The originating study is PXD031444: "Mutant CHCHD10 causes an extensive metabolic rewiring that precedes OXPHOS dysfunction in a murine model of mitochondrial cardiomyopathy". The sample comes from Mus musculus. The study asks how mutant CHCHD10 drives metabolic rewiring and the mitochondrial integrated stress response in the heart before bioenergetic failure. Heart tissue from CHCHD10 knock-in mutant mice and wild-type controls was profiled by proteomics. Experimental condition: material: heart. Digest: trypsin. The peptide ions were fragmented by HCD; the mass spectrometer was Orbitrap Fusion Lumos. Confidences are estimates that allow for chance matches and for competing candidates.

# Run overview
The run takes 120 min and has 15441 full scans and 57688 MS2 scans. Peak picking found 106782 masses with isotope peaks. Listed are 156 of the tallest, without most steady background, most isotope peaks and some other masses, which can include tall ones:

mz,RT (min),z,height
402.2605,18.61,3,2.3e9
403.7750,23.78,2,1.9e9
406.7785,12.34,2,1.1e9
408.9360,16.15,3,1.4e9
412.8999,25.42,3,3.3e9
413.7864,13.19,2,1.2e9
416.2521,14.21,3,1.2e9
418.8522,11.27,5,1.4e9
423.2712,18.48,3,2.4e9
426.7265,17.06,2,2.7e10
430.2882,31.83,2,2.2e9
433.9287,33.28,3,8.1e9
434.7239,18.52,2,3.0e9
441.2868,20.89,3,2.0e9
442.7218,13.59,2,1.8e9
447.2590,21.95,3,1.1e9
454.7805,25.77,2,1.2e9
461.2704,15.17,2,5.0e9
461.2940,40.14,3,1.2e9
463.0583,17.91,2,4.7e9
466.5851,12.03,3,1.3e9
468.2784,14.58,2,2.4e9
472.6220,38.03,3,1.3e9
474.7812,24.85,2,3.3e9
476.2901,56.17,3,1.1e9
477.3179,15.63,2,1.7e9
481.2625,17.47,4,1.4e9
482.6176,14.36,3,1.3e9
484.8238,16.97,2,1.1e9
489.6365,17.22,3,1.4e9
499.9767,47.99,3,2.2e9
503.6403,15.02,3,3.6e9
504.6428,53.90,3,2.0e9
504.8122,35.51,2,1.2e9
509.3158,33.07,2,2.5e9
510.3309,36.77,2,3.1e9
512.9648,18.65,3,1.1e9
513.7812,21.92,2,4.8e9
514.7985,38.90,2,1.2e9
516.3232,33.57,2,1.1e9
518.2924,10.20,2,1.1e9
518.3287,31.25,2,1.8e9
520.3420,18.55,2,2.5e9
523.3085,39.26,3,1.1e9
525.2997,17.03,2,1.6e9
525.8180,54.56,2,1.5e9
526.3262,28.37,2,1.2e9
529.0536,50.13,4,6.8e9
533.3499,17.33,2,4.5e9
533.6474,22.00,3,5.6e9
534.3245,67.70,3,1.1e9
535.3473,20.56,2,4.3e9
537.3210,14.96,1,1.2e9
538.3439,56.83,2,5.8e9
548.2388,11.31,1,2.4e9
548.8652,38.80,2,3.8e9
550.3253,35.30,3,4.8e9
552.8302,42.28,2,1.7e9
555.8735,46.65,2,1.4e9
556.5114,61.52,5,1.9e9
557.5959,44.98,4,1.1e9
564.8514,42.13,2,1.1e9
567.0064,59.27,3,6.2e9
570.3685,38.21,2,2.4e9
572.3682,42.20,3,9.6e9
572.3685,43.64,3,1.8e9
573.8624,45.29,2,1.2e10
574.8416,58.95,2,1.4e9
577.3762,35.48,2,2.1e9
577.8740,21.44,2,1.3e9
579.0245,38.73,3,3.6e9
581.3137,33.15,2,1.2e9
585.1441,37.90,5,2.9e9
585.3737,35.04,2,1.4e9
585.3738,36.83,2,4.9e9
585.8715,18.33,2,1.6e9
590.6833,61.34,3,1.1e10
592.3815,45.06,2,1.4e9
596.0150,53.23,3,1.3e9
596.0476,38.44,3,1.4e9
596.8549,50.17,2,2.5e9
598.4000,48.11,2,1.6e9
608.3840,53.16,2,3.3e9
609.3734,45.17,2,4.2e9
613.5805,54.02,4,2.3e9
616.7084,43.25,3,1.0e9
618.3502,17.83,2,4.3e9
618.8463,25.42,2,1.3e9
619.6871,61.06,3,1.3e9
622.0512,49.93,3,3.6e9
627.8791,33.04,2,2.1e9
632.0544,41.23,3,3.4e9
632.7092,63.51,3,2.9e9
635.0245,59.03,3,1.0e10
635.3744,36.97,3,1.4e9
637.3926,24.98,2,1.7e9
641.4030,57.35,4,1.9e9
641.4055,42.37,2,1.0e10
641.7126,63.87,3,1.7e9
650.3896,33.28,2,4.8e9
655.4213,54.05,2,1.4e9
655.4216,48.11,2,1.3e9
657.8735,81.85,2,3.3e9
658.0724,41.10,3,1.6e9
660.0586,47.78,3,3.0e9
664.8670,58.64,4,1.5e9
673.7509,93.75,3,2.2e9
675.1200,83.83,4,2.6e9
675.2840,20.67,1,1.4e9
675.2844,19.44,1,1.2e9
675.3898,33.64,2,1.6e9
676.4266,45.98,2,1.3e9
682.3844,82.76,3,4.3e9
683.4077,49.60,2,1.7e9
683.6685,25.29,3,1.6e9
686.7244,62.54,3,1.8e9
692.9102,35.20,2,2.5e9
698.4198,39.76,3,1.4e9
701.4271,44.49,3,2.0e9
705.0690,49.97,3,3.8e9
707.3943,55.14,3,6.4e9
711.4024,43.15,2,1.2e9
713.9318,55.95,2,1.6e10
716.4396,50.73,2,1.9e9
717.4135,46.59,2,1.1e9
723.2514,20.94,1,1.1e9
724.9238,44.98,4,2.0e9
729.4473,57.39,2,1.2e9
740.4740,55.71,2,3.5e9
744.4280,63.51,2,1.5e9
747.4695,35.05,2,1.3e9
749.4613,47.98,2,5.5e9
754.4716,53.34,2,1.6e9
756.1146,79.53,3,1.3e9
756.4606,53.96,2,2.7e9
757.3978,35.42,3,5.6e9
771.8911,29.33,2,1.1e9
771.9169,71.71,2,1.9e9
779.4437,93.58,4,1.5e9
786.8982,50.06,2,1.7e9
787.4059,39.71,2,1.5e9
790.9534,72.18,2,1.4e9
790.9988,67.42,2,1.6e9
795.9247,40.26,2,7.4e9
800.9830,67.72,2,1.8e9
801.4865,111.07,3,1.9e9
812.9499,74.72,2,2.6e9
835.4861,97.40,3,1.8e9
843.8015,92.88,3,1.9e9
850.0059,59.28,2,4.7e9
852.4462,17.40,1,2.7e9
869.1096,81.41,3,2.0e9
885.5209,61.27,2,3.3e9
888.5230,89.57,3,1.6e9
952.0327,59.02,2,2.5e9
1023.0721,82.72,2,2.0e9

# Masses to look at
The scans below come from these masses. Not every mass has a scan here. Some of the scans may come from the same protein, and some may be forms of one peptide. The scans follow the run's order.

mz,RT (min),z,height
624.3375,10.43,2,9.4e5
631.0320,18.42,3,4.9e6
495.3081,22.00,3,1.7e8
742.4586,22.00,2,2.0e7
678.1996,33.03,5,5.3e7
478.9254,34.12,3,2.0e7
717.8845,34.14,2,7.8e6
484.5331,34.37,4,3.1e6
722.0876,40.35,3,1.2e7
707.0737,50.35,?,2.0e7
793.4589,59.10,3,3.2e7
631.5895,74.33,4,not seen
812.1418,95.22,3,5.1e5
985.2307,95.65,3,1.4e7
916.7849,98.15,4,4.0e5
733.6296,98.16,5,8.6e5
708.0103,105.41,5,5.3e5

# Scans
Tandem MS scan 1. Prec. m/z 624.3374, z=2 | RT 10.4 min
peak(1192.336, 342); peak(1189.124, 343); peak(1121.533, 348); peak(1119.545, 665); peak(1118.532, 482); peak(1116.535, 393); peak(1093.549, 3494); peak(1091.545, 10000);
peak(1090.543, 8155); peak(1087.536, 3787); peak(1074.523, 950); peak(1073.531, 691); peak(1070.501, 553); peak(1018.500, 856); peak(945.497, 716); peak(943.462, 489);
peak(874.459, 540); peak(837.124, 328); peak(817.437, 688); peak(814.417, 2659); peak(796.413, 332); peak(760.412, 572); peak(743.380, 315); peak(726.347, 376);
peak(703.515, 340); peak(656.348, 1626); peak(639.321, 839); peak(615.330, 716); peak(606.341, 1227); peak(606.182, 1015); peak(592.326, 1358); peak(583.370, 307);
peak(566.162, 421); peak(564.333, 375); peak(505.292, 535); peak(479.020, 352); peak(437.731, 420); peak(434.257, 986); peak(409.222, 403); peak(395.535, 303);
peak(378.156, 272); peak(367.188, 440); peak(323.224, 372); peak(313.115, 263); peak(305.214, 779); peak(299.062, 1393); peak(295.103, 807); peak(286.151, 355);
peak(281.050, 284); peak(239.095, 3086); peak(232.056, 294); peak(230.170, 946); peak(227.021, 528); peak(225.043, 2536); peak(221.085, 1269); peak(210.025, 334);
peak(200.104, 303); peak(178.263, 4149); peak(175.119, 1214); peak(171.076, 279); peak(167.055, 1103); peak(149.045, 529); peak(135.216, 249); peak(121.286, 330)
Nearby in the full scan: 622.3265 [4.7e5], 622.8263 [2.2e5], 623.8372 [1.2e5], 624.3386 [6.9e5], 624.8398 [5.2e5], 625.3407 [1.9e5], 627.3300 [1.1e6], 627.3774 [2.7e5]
Fragment matches: 175.119 is y1; 286.151 is y2-NH3; 305.214 is cleaved tag; 434.257 is b1; 505.292 is b2; 564.333 is a3; 592.326 is b3; 615.330 is precursor-H2O²⁺; 639.321 is y7-NH3; 656.348 is y7; 726.347 is y8-NH3; 743.380 is y8; 760.412 is b5; 796.413 is y9-H2O; 814.417 is y9; 817.437 is b6; 874.459 is b7; 945.497 is b8
Possible identities:
#1 (tmtpro)-EASPAGGAQR - firm
From: Isoform 2 of Major facilitator superfamily domain-containing protein 6 (Mfsd6, Q8CBH5-2) (or a close relative)

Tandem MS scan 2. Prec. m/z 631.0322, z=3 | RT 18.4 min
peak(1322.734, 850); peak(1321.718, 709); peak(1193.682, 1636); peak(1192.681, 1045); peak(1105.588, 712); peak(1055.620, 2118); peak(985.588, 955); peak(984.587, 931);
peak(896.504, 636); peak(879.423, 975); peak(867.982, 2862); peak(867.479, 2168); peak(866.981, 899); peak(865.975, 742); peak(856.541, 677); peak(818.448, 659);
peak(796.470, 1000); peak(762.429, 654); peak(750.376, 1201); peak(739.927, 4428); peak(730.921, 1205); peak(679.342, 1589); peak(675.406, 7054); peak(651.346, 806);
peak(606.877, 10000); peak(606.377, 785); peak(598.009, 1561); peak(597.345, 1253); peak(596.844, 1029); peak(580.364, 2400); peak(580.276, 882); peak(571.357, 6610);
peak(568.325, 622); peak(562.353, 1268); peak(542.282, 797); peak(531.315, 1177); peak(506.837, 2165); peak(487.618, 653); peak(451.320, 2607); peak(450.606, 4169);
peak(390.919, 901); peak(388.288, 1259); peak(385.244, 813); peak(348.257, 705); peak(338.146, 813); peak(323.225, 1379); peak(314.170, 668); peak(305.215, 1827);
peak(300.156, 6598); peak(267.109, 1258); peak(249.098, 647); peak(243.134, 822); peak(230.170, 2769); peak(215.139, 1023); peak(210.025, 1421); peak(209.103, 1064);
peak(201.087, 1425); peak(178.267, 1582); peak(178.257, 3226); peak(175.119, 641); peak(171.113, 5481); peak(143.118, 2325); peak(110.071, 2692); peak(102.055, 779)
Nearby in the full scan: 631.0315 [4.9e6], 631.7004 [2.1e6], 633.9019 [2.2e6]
Fragment matches: 102.055 is Imm-E; 110.071 is Imm-H; 143.118 is a2; 171.113 is b2; 201.087 is internal AE; 209.103 is internal HA; 215.139 is internal EI-CO; 243.134 is internal EI; 249.098 is internal EH-H2O; 267.109 is internal EH; 300.156 is b3; 305.215 is cleaved tag; 314.170 is internal AEI; 338.146 is internal EHA; 451.320 is y1; 506.837 is y3²⁺; 531.315 is y8³⁺; 542.282 is b5; 562.353 is y2-H2O; 571.357 is y4²⁺; 580.364 is y2; 598.009 is y10³⁺; 606.877 is y5²⁺; 651.346 is a6; 675.406 is y6²⁺; 679.342 is b6; 730.921 is y7-H2O²⁺; 739.927 is y7²⁺; 750.376 is b7; 762.429 is internal AEK(tmtpro)E; 796.470 is y8²⁺; 879.423 is b8; 896.504 is y10²⁺
Possible identities:
#1 VAEIEHAEK(tmtpro)EK(tmtpro) - firm
From: T-complex protein 1 subunit beta (Cct2, P80314)

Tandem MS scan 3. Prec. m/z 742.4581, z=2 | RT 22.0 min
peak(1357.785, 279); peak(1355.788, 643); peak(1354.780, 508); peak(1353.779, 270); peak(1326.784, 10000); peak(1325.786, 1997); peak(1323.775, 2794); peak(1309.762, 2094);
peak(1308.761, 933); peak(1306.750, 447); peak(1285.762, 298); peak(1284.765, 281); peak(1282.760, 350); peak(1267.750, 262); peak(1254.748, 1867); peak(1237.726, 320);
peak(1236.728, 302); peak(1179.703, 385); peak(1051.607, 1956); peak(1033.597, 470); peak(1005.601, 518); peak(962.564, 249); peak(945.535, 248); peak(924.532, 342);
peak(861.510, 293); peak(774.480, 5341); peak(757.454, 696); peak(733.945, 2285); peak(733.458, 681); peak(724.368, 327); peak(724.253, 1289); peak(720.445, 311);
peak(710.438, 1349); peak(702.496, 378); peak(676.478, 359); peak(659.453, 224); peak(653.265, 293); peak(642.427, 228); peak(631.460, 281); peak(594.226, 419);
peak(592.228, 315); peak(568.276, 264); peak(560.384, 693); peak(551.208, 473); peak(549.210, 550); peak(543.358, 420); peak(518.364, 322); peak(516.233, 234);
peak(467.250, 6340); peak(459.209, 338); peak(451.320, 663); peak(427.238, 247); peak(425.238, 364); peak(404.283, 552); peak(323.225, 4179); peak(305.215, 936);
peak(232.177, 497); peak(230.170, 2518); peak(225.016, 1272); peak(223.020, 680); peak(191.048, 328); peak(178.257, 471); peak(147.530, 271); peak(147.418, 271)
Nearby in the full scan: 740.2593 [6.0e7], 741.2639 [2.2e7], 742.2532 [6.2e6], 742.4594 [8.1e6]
Fragment matches: 305.215 is cleaved tag; 404.283 is b1; 451.320 is y1; 543.358 is b2-NH3; 560.384 is b2; 631.460 is a3; 642.427 is b3-NH3; 659.453 is b3; 710.438 is y4; 733.458 is precursor-H2O²⁺; 733.945 is precursor-NH3²⁺; 757.454 is b4-NH3; 774.480 is b4; 861.510 is b5; 924.532 is y6; 945.535 is b6-NH3; 962.564 is b6; 1005.601 is a7; 1033.597 is b7
Possible identities:
#1 (tmtpro)-VRVDSTAK(tmtpro) - firm
From: T-complex protein 1 subunit beta (Cct2, P80314)

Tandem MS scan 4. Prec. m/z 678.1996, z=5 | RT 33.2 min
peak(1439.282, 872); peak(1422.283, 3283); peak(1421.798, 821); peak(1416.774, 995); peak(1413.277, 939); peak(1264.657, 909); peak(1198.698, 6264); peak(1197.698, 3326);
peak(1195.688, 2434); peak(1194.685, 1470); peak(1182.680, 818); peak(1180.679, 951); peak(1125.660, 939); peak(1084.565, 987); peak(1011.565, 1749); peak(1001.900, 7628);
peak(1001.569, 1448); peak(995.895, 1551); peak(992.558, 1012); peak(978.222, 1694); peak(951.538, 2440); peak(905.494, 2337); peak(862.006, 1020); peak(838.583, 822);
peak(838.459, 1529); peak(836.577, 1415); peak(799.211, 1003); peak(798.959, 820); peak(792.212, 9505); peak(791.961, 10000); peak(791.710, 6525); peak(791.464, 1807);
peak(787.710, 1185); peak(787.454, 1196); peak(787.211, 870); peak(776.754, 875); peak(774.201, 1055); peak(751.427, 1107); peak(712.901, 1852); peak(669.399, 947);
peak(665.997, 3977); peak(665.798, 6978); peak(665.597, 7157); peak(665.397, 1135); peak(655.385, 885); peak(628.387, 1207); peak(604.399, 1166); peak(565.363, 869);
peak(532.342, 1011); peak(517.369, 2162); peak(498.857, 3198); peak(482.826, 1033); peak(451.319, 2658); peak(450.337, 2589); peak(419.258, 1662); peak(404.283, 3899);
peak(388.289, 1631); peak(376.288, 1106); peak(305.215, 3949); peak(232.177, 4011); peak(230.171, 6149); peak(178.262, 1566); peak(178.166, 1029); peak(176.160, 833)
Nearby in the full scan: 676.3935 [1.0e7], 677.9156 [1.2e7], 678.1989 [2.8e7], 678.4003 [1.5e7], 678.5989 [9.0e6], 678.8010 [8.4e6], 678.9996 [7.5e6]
Fragment matches: 305.215 is cleaved tag; 451.319 is y1; 482.826 is b4²⁺; 604.399 is y5-NH3²⁺; 791.961 is b10-H2O²⁺; 1194.685 is b17²⁺
Possible identities:
#1 (tmtpro)-K(tmtpro)LGGSLADSYLDEGFLLDK(tmtpro)K(tmtpro) picked at isotope +1 - speculative
From: T-complex protein 1 subunit beta (Cct2, P80314), if the peptide is right

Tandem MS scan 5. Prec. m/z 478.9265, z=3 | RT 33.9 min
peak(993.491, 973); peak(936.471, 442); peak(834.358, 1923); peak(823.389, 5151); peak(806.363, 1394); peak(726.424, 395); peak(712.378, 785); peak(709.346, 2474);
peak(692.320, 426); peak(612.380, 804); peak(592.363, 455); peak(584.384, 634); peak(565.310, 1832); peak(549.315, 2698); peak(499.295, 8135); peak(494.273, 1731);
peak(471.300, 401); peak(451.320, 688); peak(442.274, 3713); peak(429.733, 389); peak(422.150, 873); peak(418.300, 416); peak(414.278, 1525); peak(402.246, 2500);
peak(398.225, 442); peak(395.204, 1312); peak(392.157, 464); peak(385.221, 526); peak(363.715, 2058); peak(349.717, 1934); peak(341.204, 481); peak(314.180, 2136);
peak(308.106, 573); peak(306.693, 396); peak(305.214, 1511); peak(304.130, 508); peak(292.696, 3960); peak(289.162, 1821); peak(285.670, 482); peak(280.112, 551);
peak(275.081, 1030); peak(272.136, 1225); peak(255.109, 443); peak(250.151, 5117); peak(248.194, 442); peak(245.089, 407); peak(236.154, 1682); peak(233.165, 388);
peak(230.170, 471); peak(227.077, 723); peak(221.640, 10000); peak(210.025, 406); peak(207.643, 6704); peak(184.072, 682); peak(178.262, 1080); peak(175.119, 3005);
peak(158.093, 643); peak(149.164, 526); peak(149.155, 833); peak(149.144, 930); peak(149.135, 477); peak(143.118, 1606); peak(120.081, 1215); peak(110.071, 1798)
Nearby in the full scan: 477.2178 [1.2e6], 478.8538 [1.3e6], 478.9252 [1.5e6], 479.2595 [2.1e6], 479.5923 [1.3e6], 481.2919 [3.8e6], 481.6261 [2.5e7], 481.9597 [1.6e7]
Fragment matches: 110.071 is Imm-H; 120.081 is Imm-F; 158.093 is y1-NH3; 175.119 is y1; 221.640 is b1²⁺; 250.151 is b2²⁺; 272.136 is y2-NH3; 275.081 is internal NC(cam); 280.112 is internal C(cam)F-CO; 289.162 is y2; 305.214 is cleaved tag; 306.693 is b3²⁺; 308.106 is internal C(cam)F; 363.715 is b4²⁺; 385.221 is y3-NH3; 402.246 is y3; 414.278 is a1; 422.150 is internal NC(cam)F; 442.274 is b1; 471.300 is a2; 499.295 is b2; 549.315 is y4; 584.384 is a3; 612.380 is b3; 692.320 is y5-NH3; 709.346 is y5; 726.424 is b4; 806.363 is y6-NH3; 823.389 is y6; 936.471 is y7; 993.491 is y8
Possible identities:
#1 (tmtpro)-HGINC(cam)FINR - firm
From: T-complex protein 1 subunit beta (Cct2, P80314)

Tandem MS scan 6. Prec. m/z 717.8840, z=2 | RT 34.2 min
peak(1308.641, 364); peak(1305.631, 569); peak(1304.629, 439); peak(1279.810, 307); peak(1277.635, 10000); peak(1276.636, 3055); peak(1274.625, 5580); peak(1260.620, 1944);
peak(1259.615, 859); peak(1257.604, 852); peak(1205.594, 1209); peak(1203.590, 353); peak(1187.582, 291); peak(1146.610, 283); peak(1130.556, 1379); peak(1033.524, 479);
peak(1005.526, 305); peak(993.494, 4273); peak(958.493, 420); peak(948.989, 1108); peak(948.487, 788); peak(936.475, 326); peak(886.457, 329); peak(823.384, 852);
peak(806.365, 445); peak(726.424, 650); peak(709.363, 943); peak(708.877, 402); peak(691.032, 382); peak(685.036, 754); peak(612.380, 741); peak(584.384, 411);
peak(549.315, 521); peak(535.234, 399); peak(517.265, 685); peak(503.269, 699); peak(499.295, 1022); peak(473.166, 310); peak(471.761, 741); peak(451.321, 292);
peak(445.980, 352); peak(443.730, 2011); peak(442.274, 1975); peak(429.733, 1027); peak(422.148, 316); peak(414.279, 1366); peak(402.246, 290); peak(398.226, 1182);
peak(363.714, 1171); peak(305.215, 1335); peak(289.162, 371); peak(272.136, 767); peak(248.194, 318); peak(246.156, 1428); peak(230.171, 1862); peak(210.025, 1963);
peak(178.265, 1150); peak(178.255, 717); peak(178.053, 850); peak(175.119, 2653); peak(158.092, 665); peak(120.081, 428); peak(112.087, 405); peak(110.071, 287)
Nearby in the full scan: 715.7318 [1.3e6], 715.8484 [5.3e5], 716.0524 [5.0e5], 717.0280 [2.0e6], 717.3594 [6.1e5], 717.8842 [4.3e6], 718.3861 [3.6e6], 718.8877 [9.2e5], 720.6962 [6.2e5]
Same neutral mass as scan 5, at another charge and at about the same time. Recurring here: that scan's b4²⁺, y1, y2, y3, y4, y6, y7 and y8.
Fragment matches: 110.071 is Imm-H; 112.087 is Imm-R-NH3; 120.081 is Imm-F; 158.092 is y1-NH3; 175.119 is y1; 272.136 is y2-NH3; 289.162 is y2; 305.215 is cleaved tag; 363.714 is b4²⁺; 402.246 is y3; 414.279 is a1; 422.148 is internal NC(cam)F; 442.274 is b1; 443.730 is b5²⁺; 499.295 is b2; 517.265 is b6²⁺; 535.234 is internal INC(cam)F; 549.315 is y4; 584.384 is a3; 612.380 is b3; 708.877 is precursor-H2O²⁺; 726.424 is b4; 806.365 is y6-NH3; 823.384 is y6; 886.457 is b5; 936.475 is y7; 993.494 is y8; 1005.526 is a6; 1033.524 is b6; 1146.610 is b7
Possible identities:
#1 (tmtpro)-HGINC(cam)FINR - firm
From: T-complex protein 1 subunit beta (Cct2, P80314)

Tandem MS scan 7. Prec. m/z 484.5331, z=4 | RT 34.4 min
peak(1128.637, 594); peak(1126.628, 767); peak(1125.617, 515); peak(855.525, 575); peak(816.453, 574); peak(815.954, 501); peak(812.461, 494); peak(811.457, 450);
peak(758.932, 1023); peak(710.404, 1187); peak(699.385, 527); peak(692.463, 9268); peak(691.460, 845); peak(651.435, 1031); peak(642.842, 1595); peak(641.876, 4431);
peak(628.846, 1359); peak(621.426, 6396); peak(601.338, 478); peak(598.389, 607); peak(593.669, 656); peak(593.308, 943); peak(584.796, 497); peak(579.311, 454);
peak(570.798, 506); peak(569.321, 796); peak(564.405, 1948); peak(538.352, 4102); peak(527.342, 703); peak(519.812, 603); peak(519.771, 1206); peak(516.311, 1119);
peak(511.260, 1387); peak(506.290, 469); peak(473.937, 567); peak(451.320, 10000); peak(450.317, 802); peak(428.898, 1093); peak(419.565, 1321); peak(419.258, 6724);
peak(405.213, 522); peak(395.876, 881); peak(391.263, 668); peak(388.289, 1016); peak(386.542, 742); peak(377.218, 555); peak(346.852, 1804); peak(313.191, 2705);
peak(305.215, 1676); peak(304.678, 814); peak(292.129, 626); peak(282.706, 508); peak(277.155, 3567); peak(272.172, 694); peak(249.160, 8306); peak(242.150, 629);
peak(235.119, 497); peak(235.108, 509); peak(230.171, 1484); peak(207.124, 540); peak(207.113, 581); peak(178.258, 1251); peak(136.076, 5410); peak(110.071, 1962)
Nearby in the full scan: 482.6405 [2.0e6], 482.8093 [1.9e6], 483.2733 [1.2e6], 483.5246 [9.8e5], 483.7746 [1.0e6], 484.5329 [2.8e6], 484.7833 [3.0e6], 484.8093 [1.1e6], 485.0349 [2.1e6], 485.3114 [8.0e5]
Fragment matches: 110.071 is Imm-H; 207.124 is internal PH-CO; 235.119 is internal PH; 305.215 is cleaved tag; 346.852 is b6³⁺; 391.263 is a1; 395.876 is b7³⁺; 419.258 is b1; 428.898 is b8³⁺; 451.320 is y1; 473.937 is y9³⁺; 506.290 is y10³⁺; 511.260 is b6-NH3²⁺; 516.311 is b2; 519.771 is b6²⁺; 527.342 is y6²⁺; 538.352 is y2; 584.796 is b7-NH3²⁺; 593.308 is b7²⁺; 641.876 is y8²⁺; 642.842 is b8²⁺; 651.435 is y3; 699.385 is b9²⁺; 710.404 is y9²⁺; 758.932 is y10²⁺
Possible identities:
#1 (tmtpro)-NPHNDRFVLSK(tmtpro) - firm
From: Transketolase (Tkt, P40142)

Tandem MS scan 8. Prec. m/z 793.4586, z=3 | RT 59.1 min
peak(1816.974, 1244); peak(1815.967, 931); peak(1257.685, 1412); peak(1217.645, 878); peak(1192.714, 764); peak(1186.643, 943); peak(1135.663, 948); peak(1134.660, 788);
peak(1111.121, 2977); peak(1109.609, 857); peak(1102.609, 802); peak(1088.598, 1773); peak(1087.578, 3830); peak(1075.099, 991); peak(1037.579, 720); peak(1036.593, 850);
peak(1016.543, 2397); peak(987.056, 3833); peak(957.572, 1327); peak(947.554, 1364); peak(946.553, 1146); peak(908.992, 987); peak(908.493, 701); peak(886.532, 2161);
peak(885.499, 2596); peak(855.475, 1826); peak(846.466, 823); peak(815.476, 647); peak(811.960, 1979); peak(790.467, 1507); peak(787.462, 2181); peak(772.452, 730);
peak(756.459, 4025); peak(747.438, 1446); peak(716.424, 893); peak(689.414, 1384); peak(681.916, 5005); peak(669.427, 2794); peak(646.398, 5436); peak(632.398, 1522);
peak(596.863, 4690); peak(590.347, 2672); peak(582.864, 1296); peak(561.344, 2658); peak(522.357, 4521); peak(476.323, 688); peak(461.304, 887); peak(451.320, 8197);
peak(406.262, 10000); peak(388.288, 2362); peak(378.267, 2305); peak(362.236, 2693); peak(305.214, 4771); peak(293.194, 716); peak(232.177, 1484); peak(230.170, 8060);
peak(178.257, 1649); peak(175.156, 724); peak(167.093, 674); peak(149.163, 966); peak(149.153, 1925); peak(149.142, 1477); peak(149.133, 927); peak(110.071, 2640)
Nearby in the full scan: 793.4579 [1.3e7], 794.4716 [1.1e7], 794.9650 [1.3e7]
Fragment matches: 305.214 is cleaved tag; 378.267 is a1; 406.262 is b1; 451.320 is y1; 522.357 is y2; 561.344 is b5²⁺; 596.863 is b6²⁺; 646.398 is b7²⁺; 669.427 is y3; 681.916 is b8²⁺; 716.424 is internal PGK(tmtpro)E; 747.438 is b9²⁺; 756.459 is y4; 787.462 is internal PGK(tmtpro)EA; 811.960 is b10²⁺; 846.466 is b11-H2O²⁺; 855.475 is b11²⁺; 885.499 is y5; 886.532 is internal PGK(tmtpro)EAV; 987.056 is y13²⁺; 1016.543 is y6; 1087.578 is y7; 1186.643 is y8; 1192.714 is b6; 1257.685 is y9
Possible identities:
#1 (tmtpro)-TPGK(tmtpro)EAVAMESFAK(tmtpro) - firm
From: T-complex protein 1 subunit beta (Cct2, P80314)

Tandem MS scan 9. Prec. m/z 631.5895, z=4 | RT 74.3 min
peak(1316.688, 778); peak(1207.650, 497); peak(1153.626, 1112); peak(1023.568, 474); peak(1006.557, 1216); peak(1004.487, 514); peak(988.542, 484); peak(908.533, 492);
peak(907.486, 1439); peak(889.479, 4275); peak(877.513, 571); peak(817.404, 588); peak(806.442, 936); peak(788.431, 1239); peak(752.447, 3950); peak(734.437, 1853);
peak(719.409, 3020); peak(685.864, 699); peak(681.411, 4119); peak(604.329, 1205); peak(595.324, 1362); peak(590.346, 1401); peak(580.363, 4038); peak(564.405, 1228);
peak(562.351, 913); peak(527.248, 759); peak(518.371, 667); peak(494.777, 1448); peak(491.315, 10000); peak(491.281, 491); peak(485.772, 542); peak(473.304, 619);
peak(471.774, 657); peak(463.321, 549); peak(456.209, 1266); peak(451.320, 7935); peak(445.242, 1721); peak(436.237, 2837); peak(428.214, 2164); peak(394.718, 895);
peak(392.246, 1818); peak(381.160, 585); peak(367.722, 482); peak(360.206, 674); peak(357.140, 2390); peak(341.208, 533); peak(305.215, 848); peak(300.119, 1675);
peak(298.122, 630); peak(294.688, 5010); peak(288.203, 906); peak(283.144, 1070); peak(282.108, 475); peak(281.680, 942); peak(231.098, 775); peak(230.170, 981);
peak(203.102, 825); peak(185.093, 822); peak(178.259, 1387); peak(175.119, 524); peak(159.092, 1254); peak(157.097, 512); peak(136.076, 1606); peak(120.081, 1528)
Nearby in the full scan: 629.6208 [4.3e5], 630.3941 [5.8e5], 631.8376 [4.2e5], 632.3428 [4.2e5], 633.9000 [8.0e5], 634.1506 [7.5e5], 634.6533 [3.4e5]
Fragment matches: 120.081 is Imm-F; 136.076 is Imm-Y; 157.097 is internal GV; 185.093 is internal PS; 203.102 is internal TE-CO; 231.098 is internal TE; 281.680 is y2-H2O²⁺; 282.108 is internal PSD-H2O; 300.119 is internal PSD; 305.215 is cleaved tag; 341.208 is y3²⁺; 357.140 is internal PSDG; 367.722 is y4-H2O²⁺; 392.246 is b1; 451.320 is y1; 456.209 is internal PSDGV; 463.321 is a2; 473.304 is b2-H2O; 491.315 is b2; 527.248 is internal PSDGVA; 562.351 is y2-H2O; 580.363 is y2; 595.324 is y9-H2O²⁺; 604.329 is y9²⁺; 681.411 is y3; 685.864 is y10²⁺; 719.409 is b4; 734.437 is y4-H2O; 752.447 is y4; 788.431 is b5-H2O; 806.442 is b5; 889.479 is b6-H2O; 907.486 is b6; 908.533 is y6; 988.542 is b7-H2O; 1006.557 is b7; 1023.568 is y7; 1153.626 is b8; 1207.650 is y9; 1316.688 is b9
Possible identities:
#1 (tmtpro)-SVPMSTVFYPSDGVATEK(tmtpro) - firm
From: Transketolase (Tkt, P40142)

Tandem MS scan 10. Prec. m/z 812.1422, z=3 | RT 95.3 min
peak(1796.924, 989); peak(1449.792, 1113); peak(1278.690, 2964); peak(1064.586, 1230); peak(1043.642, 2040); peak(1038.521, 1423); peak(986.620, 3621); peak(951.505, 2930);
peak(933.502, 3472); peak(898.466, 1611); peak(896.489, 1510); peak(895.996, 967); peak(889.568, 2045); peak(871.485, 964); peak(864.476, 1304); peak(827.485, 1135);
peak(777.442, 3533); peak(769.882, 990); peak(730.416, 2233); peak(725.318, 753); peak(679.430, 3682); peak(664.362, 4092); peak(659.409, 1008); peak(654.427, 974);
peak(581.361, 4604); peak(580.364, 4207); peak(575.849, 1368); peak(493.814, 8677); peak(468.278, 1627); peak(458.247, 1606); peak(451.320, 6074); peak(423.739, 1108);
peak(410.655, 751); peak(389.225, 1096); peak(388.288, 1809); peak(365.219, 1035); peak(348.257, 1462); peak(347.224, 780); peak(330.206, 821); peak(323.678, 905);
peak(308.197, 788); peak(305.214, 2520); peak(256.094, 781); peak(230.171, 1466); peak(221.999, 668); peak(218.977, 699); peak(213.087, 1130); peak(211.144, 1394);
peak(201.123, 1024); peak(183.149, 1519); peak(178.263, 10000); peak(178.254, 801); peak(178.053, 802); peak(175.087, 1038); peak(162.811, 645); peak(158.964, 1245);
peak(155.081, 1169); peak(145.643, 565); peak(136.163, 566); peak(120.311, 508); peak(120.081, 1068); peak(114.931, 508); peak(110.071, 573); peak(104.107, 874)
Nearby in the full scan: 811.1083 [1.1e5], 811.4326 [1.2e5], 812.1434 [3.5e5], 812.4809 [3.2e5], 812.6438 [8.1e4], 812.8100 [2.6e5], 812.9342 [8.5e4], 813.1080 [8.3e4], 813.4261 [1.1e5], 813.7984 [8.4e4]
Fragment matches: 155.081 is internal GP; 183.149 is internal PL-CO; 201.123 is internal LS; 211.144 is internal PL; 305.214 is cleaved tag; 308.197 is internal PPL; 365.219 is internal LGPP; 451.320 is y1; 493.814 is y6²⁺; 580.364 is y2; 664.362 is b4; 679.430 is y3; 777.442 is b5; 864.476 is b6; 889.568 is y5; 933.502 is b7-H2O; 951.505 is b7; 986.620 is y6; 1043.642 is y7; 1064.586 is b8; 1278.690 is b10
Possible identities:
#1 (tmtpro)-NTSGLSSLVDLGPPLVEK(tmtpro) - firm
From: Sickle tail protein (Skt, A2AQ25)

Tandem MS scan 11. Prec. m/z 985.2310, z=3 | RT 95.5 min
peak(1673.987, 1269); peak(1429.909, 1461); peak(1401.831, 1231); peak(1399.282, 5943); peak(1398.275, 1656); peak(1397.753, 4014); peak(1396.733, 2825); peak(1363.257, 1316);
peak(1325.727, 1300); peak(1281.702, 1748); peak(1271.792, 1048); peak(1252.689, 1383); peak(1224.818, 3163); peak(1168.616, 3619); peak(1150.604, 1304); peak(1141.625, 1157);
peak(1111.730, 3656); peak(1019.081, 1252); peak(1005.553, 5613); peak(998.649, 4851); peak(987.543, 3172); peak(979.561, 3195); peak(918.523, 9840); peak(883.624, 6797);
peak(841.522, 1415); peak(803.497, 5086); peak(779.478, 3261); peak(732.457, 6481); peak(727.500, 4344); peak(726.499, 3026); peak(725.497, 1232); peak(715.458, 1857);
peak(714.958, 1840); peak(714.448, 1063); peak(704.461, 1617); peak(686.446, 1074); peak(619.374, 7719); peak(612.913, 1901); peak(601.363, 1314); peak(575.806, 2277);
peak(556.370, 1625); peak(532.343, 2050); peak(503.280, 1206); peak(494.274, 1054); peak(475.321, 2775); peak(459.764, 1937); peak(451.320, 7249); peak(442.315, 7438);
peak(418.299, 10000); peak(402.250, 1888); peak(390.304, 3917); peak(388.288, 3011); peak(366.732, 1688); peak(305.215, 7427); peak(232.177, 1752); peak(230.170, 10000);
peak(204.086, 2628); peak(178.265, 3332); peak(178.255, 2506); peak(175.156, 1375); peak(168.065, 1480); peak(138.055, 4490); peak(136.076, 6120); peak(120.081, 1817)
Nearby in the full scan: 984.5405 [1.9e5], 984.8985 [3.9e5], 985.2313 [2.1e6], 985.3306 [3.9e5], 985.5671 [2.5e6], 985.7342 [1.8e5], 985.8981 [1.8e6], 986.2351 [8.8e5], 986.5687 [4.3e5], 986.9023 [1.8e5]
Fragment matches: 120.081 is Imm-F; 136.076 is Imm-Y; 305.215 is cleaved tag; 390.304 is a1; 418.299 is b1; 442.315 is y2²⁺; 451.320 is y1; 475.321 is b2; 532.343 is b3; 556.370 is y4²⁺; 601.363 is b4-H2O; 612.913 is y5²⁺; 619.374 is b4; 686.446 is y6²⁺; 704.461 is a5; 714.448 is b5-H2O; 714.958 is y7²⁺; 715.458 is y7²⁺ isotope; 732.457 is b5; 779.478 is y8²⁺; 803.497 is b6; 883.624 is y2; 918.523 is b7; 979.561 is precursor-NH3³⁺; 987.543 is b8-H2O; 998.649 is y3; 1005.553 is b8; 1111.730 is y4; 1150.604 is b9-H2O; 1168.616 is b9; 1224.818 is y5; 1281.702 is b10; 1396.733 is b11
Possible identities:
#1 (tmtpro)-LGGSLADSYLDEGFLLDK(tmtpro)K(tmtpro) - firm
From: T-complex protein 1 subunit beta (Cct2, P80314)

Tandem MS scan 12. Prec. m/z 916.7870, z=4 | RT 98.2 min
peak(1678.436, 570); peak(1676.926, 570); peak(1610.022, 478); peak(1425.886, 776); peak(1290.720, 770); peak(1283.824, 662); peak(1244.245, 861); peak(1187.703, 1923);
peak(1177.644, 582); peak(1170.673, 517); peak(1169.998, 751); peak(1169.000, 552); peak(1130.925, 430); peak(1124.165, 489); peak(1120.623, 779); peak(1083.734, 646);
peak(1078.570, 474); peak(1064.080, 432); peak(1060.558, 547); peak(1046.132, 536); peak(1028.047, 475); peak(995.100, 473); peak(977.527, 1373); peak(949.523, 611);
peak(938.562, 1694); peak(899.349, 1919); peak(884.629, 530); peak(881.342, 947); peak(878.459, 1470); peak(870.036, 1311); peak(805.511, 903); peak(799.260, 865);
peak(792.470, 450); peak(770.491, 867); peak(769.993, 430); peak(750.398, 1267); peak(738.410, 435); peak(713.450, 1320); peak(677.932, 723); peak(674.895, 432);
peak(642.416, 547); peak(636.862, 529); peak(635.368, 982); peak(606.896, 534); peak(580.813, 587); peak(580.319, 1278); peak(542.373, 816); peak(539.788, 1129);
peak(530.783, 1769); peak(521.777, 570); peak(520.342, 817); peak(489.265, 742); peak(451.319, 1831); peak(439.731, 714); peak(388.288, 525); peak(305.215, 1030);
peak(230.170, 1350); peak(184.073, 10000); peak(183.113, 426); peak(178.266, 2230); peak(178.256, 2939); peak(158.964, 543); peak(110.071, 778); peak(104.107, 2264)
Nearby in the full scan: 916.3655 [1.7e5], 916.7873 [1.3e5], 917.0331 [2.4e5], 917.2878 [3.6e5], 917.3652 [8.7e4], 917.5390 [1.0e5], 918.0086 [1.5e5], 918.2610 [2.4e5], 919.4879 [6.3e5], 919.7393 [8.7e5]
Fragment matches: 110.071 is Imm-H; 305.215 is cleaved tag; 439.731 is b5²⁺; 451.319 is y1; 489.265 is b6²⁺; 520.342 is b2; 530.783 is b7-H2O²⁺; 539.788 is b7²⁺; 542.373 is y4²⁺; 580.319 is b8-H2O²⁺; 580.813 is b8-NH3²⁺; 606.896 is y5²⁺; 635.368 is b3; 636.862 is b9-H2O²⁺; 642.416 is y6²⁺; 677.932 is y7²⁺; 713.450 is y8²⁺; 738.410 is b12²⁺; 750.398 is b4; 769.993 is y9²⁺; 805.511 is y10²⁺; 870.036 is y11²⁺; 878.459 is b5; 938.562 is y12²⁺; 949.523 is a6; 977.527 is b6; 995.100 is y13²⁺; 1028.047 is b17²⁺; 1060.558 is b7-H2O; 1078.570 is b7; 1083.734 is y4; 1177.644 is b8; 1187.703 is y18²⁺; 1244.245 is y19²⁺; 1283.824 is y6; 1290.720 is b9; 1425.886 is y8; 1610.022 is y10
Possible identities:
#1 SK(tmtpro)DDQVTVIGAGVTLHEALAAAESLK(tmtpro)K(tmtpro) - firm
From: Transketolase (Tkt, P40142)

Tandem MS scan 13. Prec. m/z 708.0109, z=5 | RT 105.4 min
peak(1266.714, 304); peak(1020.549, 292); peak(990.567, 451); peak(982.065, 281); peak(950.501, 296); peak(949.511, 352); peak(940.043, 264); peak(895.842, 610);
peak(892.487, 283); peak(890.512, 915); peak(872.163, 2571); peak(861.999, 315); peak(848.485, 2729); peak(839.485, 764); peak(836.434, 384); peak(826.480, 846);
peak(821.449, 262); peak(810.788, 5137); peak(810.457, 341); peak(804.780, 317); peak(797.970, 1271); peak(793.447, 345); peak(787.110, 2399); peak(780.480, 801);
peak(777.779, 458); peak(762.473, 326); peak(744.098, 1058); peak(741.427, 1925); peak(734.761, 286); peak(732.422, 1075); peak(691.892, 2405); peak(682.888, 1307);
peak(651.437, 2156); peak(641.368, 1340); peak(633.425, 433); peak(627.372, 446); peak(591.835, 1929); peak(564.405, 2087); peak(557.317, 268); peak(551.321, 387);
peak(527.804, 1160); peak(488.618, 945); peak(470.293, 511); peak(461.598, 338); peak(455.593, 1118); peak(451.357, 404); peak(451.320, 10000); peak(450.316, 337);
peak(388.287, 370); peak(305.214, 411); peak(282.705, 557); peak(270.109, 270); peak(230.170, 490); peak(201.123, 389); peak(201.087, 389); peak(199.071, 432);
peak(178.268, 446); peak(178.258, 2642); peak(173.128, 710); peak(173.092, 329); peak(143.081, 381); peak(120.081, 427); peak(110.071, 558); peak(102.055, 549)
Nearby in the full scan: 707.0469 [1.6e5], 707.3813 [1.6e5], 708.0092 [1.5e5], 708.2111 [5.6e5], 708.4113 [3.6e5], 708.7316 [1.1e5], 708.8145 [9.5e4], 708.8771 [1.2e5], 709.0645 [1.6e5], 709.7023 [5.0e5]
Fragment matches: 102.055 is Imm-E; 110.071 is Imm-H; 143.081 is internal AA; 173.092 is internal EA-CO; 173.128 is internal VT-CO; 201.087 is internal EA; 201.123 is internal VT; 282.705 is y2²⁺; 305.214 is cleaved tag; 451.320 is y1; 470.293 is b3²⁺; 527.804 is b4²⁺; 564.405 is y2; 591.835 is b5²⁺; 633.425 is y3-H2O; 641.368 is b6²⁺; 651.437 is y3; 682.888 is b7-H2O²⁺; 691.892 is b7²⁺; 732.422 is b8-H2O²⁺; 741.427 is b8²⁺; 744.098 is b16³⁺; 762.473 is y4-H2O; 780.480 is y4; 787.110 is b17³⁺; 797.970 is b9²⁺; 810.788 is b18³⁺; 826.480 is b10²⁺; 848.485 is b19³⁺; 861.999 is b11²⁺; 872.163 is b20³⁺; 890.512 is b12²⁺; 895.842 is b21³⁺; 940.043 is b13²⁺; 990.567 is b14²⁺
Possible identities:
#1 (tmtpro)-SK(tmtpro)DDQVTVIGAGVTLHEALAAAESLK(tmtpro) - firm
From: Transketolase (Tkt, P40142)

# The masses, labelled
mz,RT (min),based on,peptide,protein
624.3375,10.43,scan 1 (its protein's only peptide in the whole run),(tmtpro)-EASPAGGAQR,Mfsd6 (or a close relative) (rests on one peptide)
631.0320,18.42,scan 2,VAEIEHAEK(tmtpro)EK(tmtpro),Cct2
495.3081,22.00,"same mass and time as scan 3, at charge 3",(tmtpro)-VRVDSTAK(tmtpro),Cct2
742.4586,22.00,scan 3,(tmtpro)-VRVDSTAK(tmtpro),Cct2
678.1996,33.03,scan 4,(tmtpro)-K(tmtpro)LGGSLADSYLDEGFLLDK(tmtpro)K(tmtpro) picked at isotope +1 (only a guess),"Cct2, if the peptide is right"
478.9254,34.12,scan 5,(tmtpro)-HGINC(cam)FINR,Cct2
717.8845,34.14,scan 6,(tmtpro)-HGINC(cam)FINR,Cct2
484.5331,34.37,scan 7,(tmtpro)-NPHNDRFVLSK(tmtpro),Tkt
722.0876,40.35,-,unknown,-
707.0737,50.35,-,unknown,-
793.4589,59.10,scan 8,(tmtpro)-TPGK(tmtpro)EAVAMESFAK(tmtpro),Cct2
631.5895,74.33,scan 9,(tmtpro)-SVPMSTVFYPSDGVATEK(tmtpro),Tkt
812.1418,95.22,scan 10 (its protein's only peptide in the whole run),(tmtpro)-NTSGLSSLVDLGPPLVEK(tmtpro),Skt (rests on one peptide)
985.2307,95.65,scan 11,(tmtpro)-LGGSLADSYLDEGFLLDK(tmtpro)K(tmtpro),Cct2
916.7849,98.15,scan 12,SK(tmtpro)DDQVTVIGAGVTLHEALAAAESLK(tmtpro)K(tmtpro),Tkt
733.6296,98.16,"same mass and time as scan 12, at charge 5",SK(tmtpro)DDQVTVIGAGVTLHEALAAAESLK(tmtpro)K(tmtpro),Tkt
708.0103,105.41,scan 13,(tmtpro)-SK(tmtpro)DDQVTVIGAGVTLHEALAAAESLK(tmtpro),Tkt

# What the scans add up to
- Scans 2, 3, 5, 6, 8 and 11: 5 peptides of T-complex protein 1 subunit beta (Cct2, P80314). These scans cover residues 205-223, 256-274, 285-293 and 428-441 of its 535 residues. Scan 4 may belong here too.
- Scans 7, 9, 12 and 13: 4 peptides of Transketolase (Tkt, P40142). These scans cover residues 65-75, 439-456 and 498-524 of its 623 residues.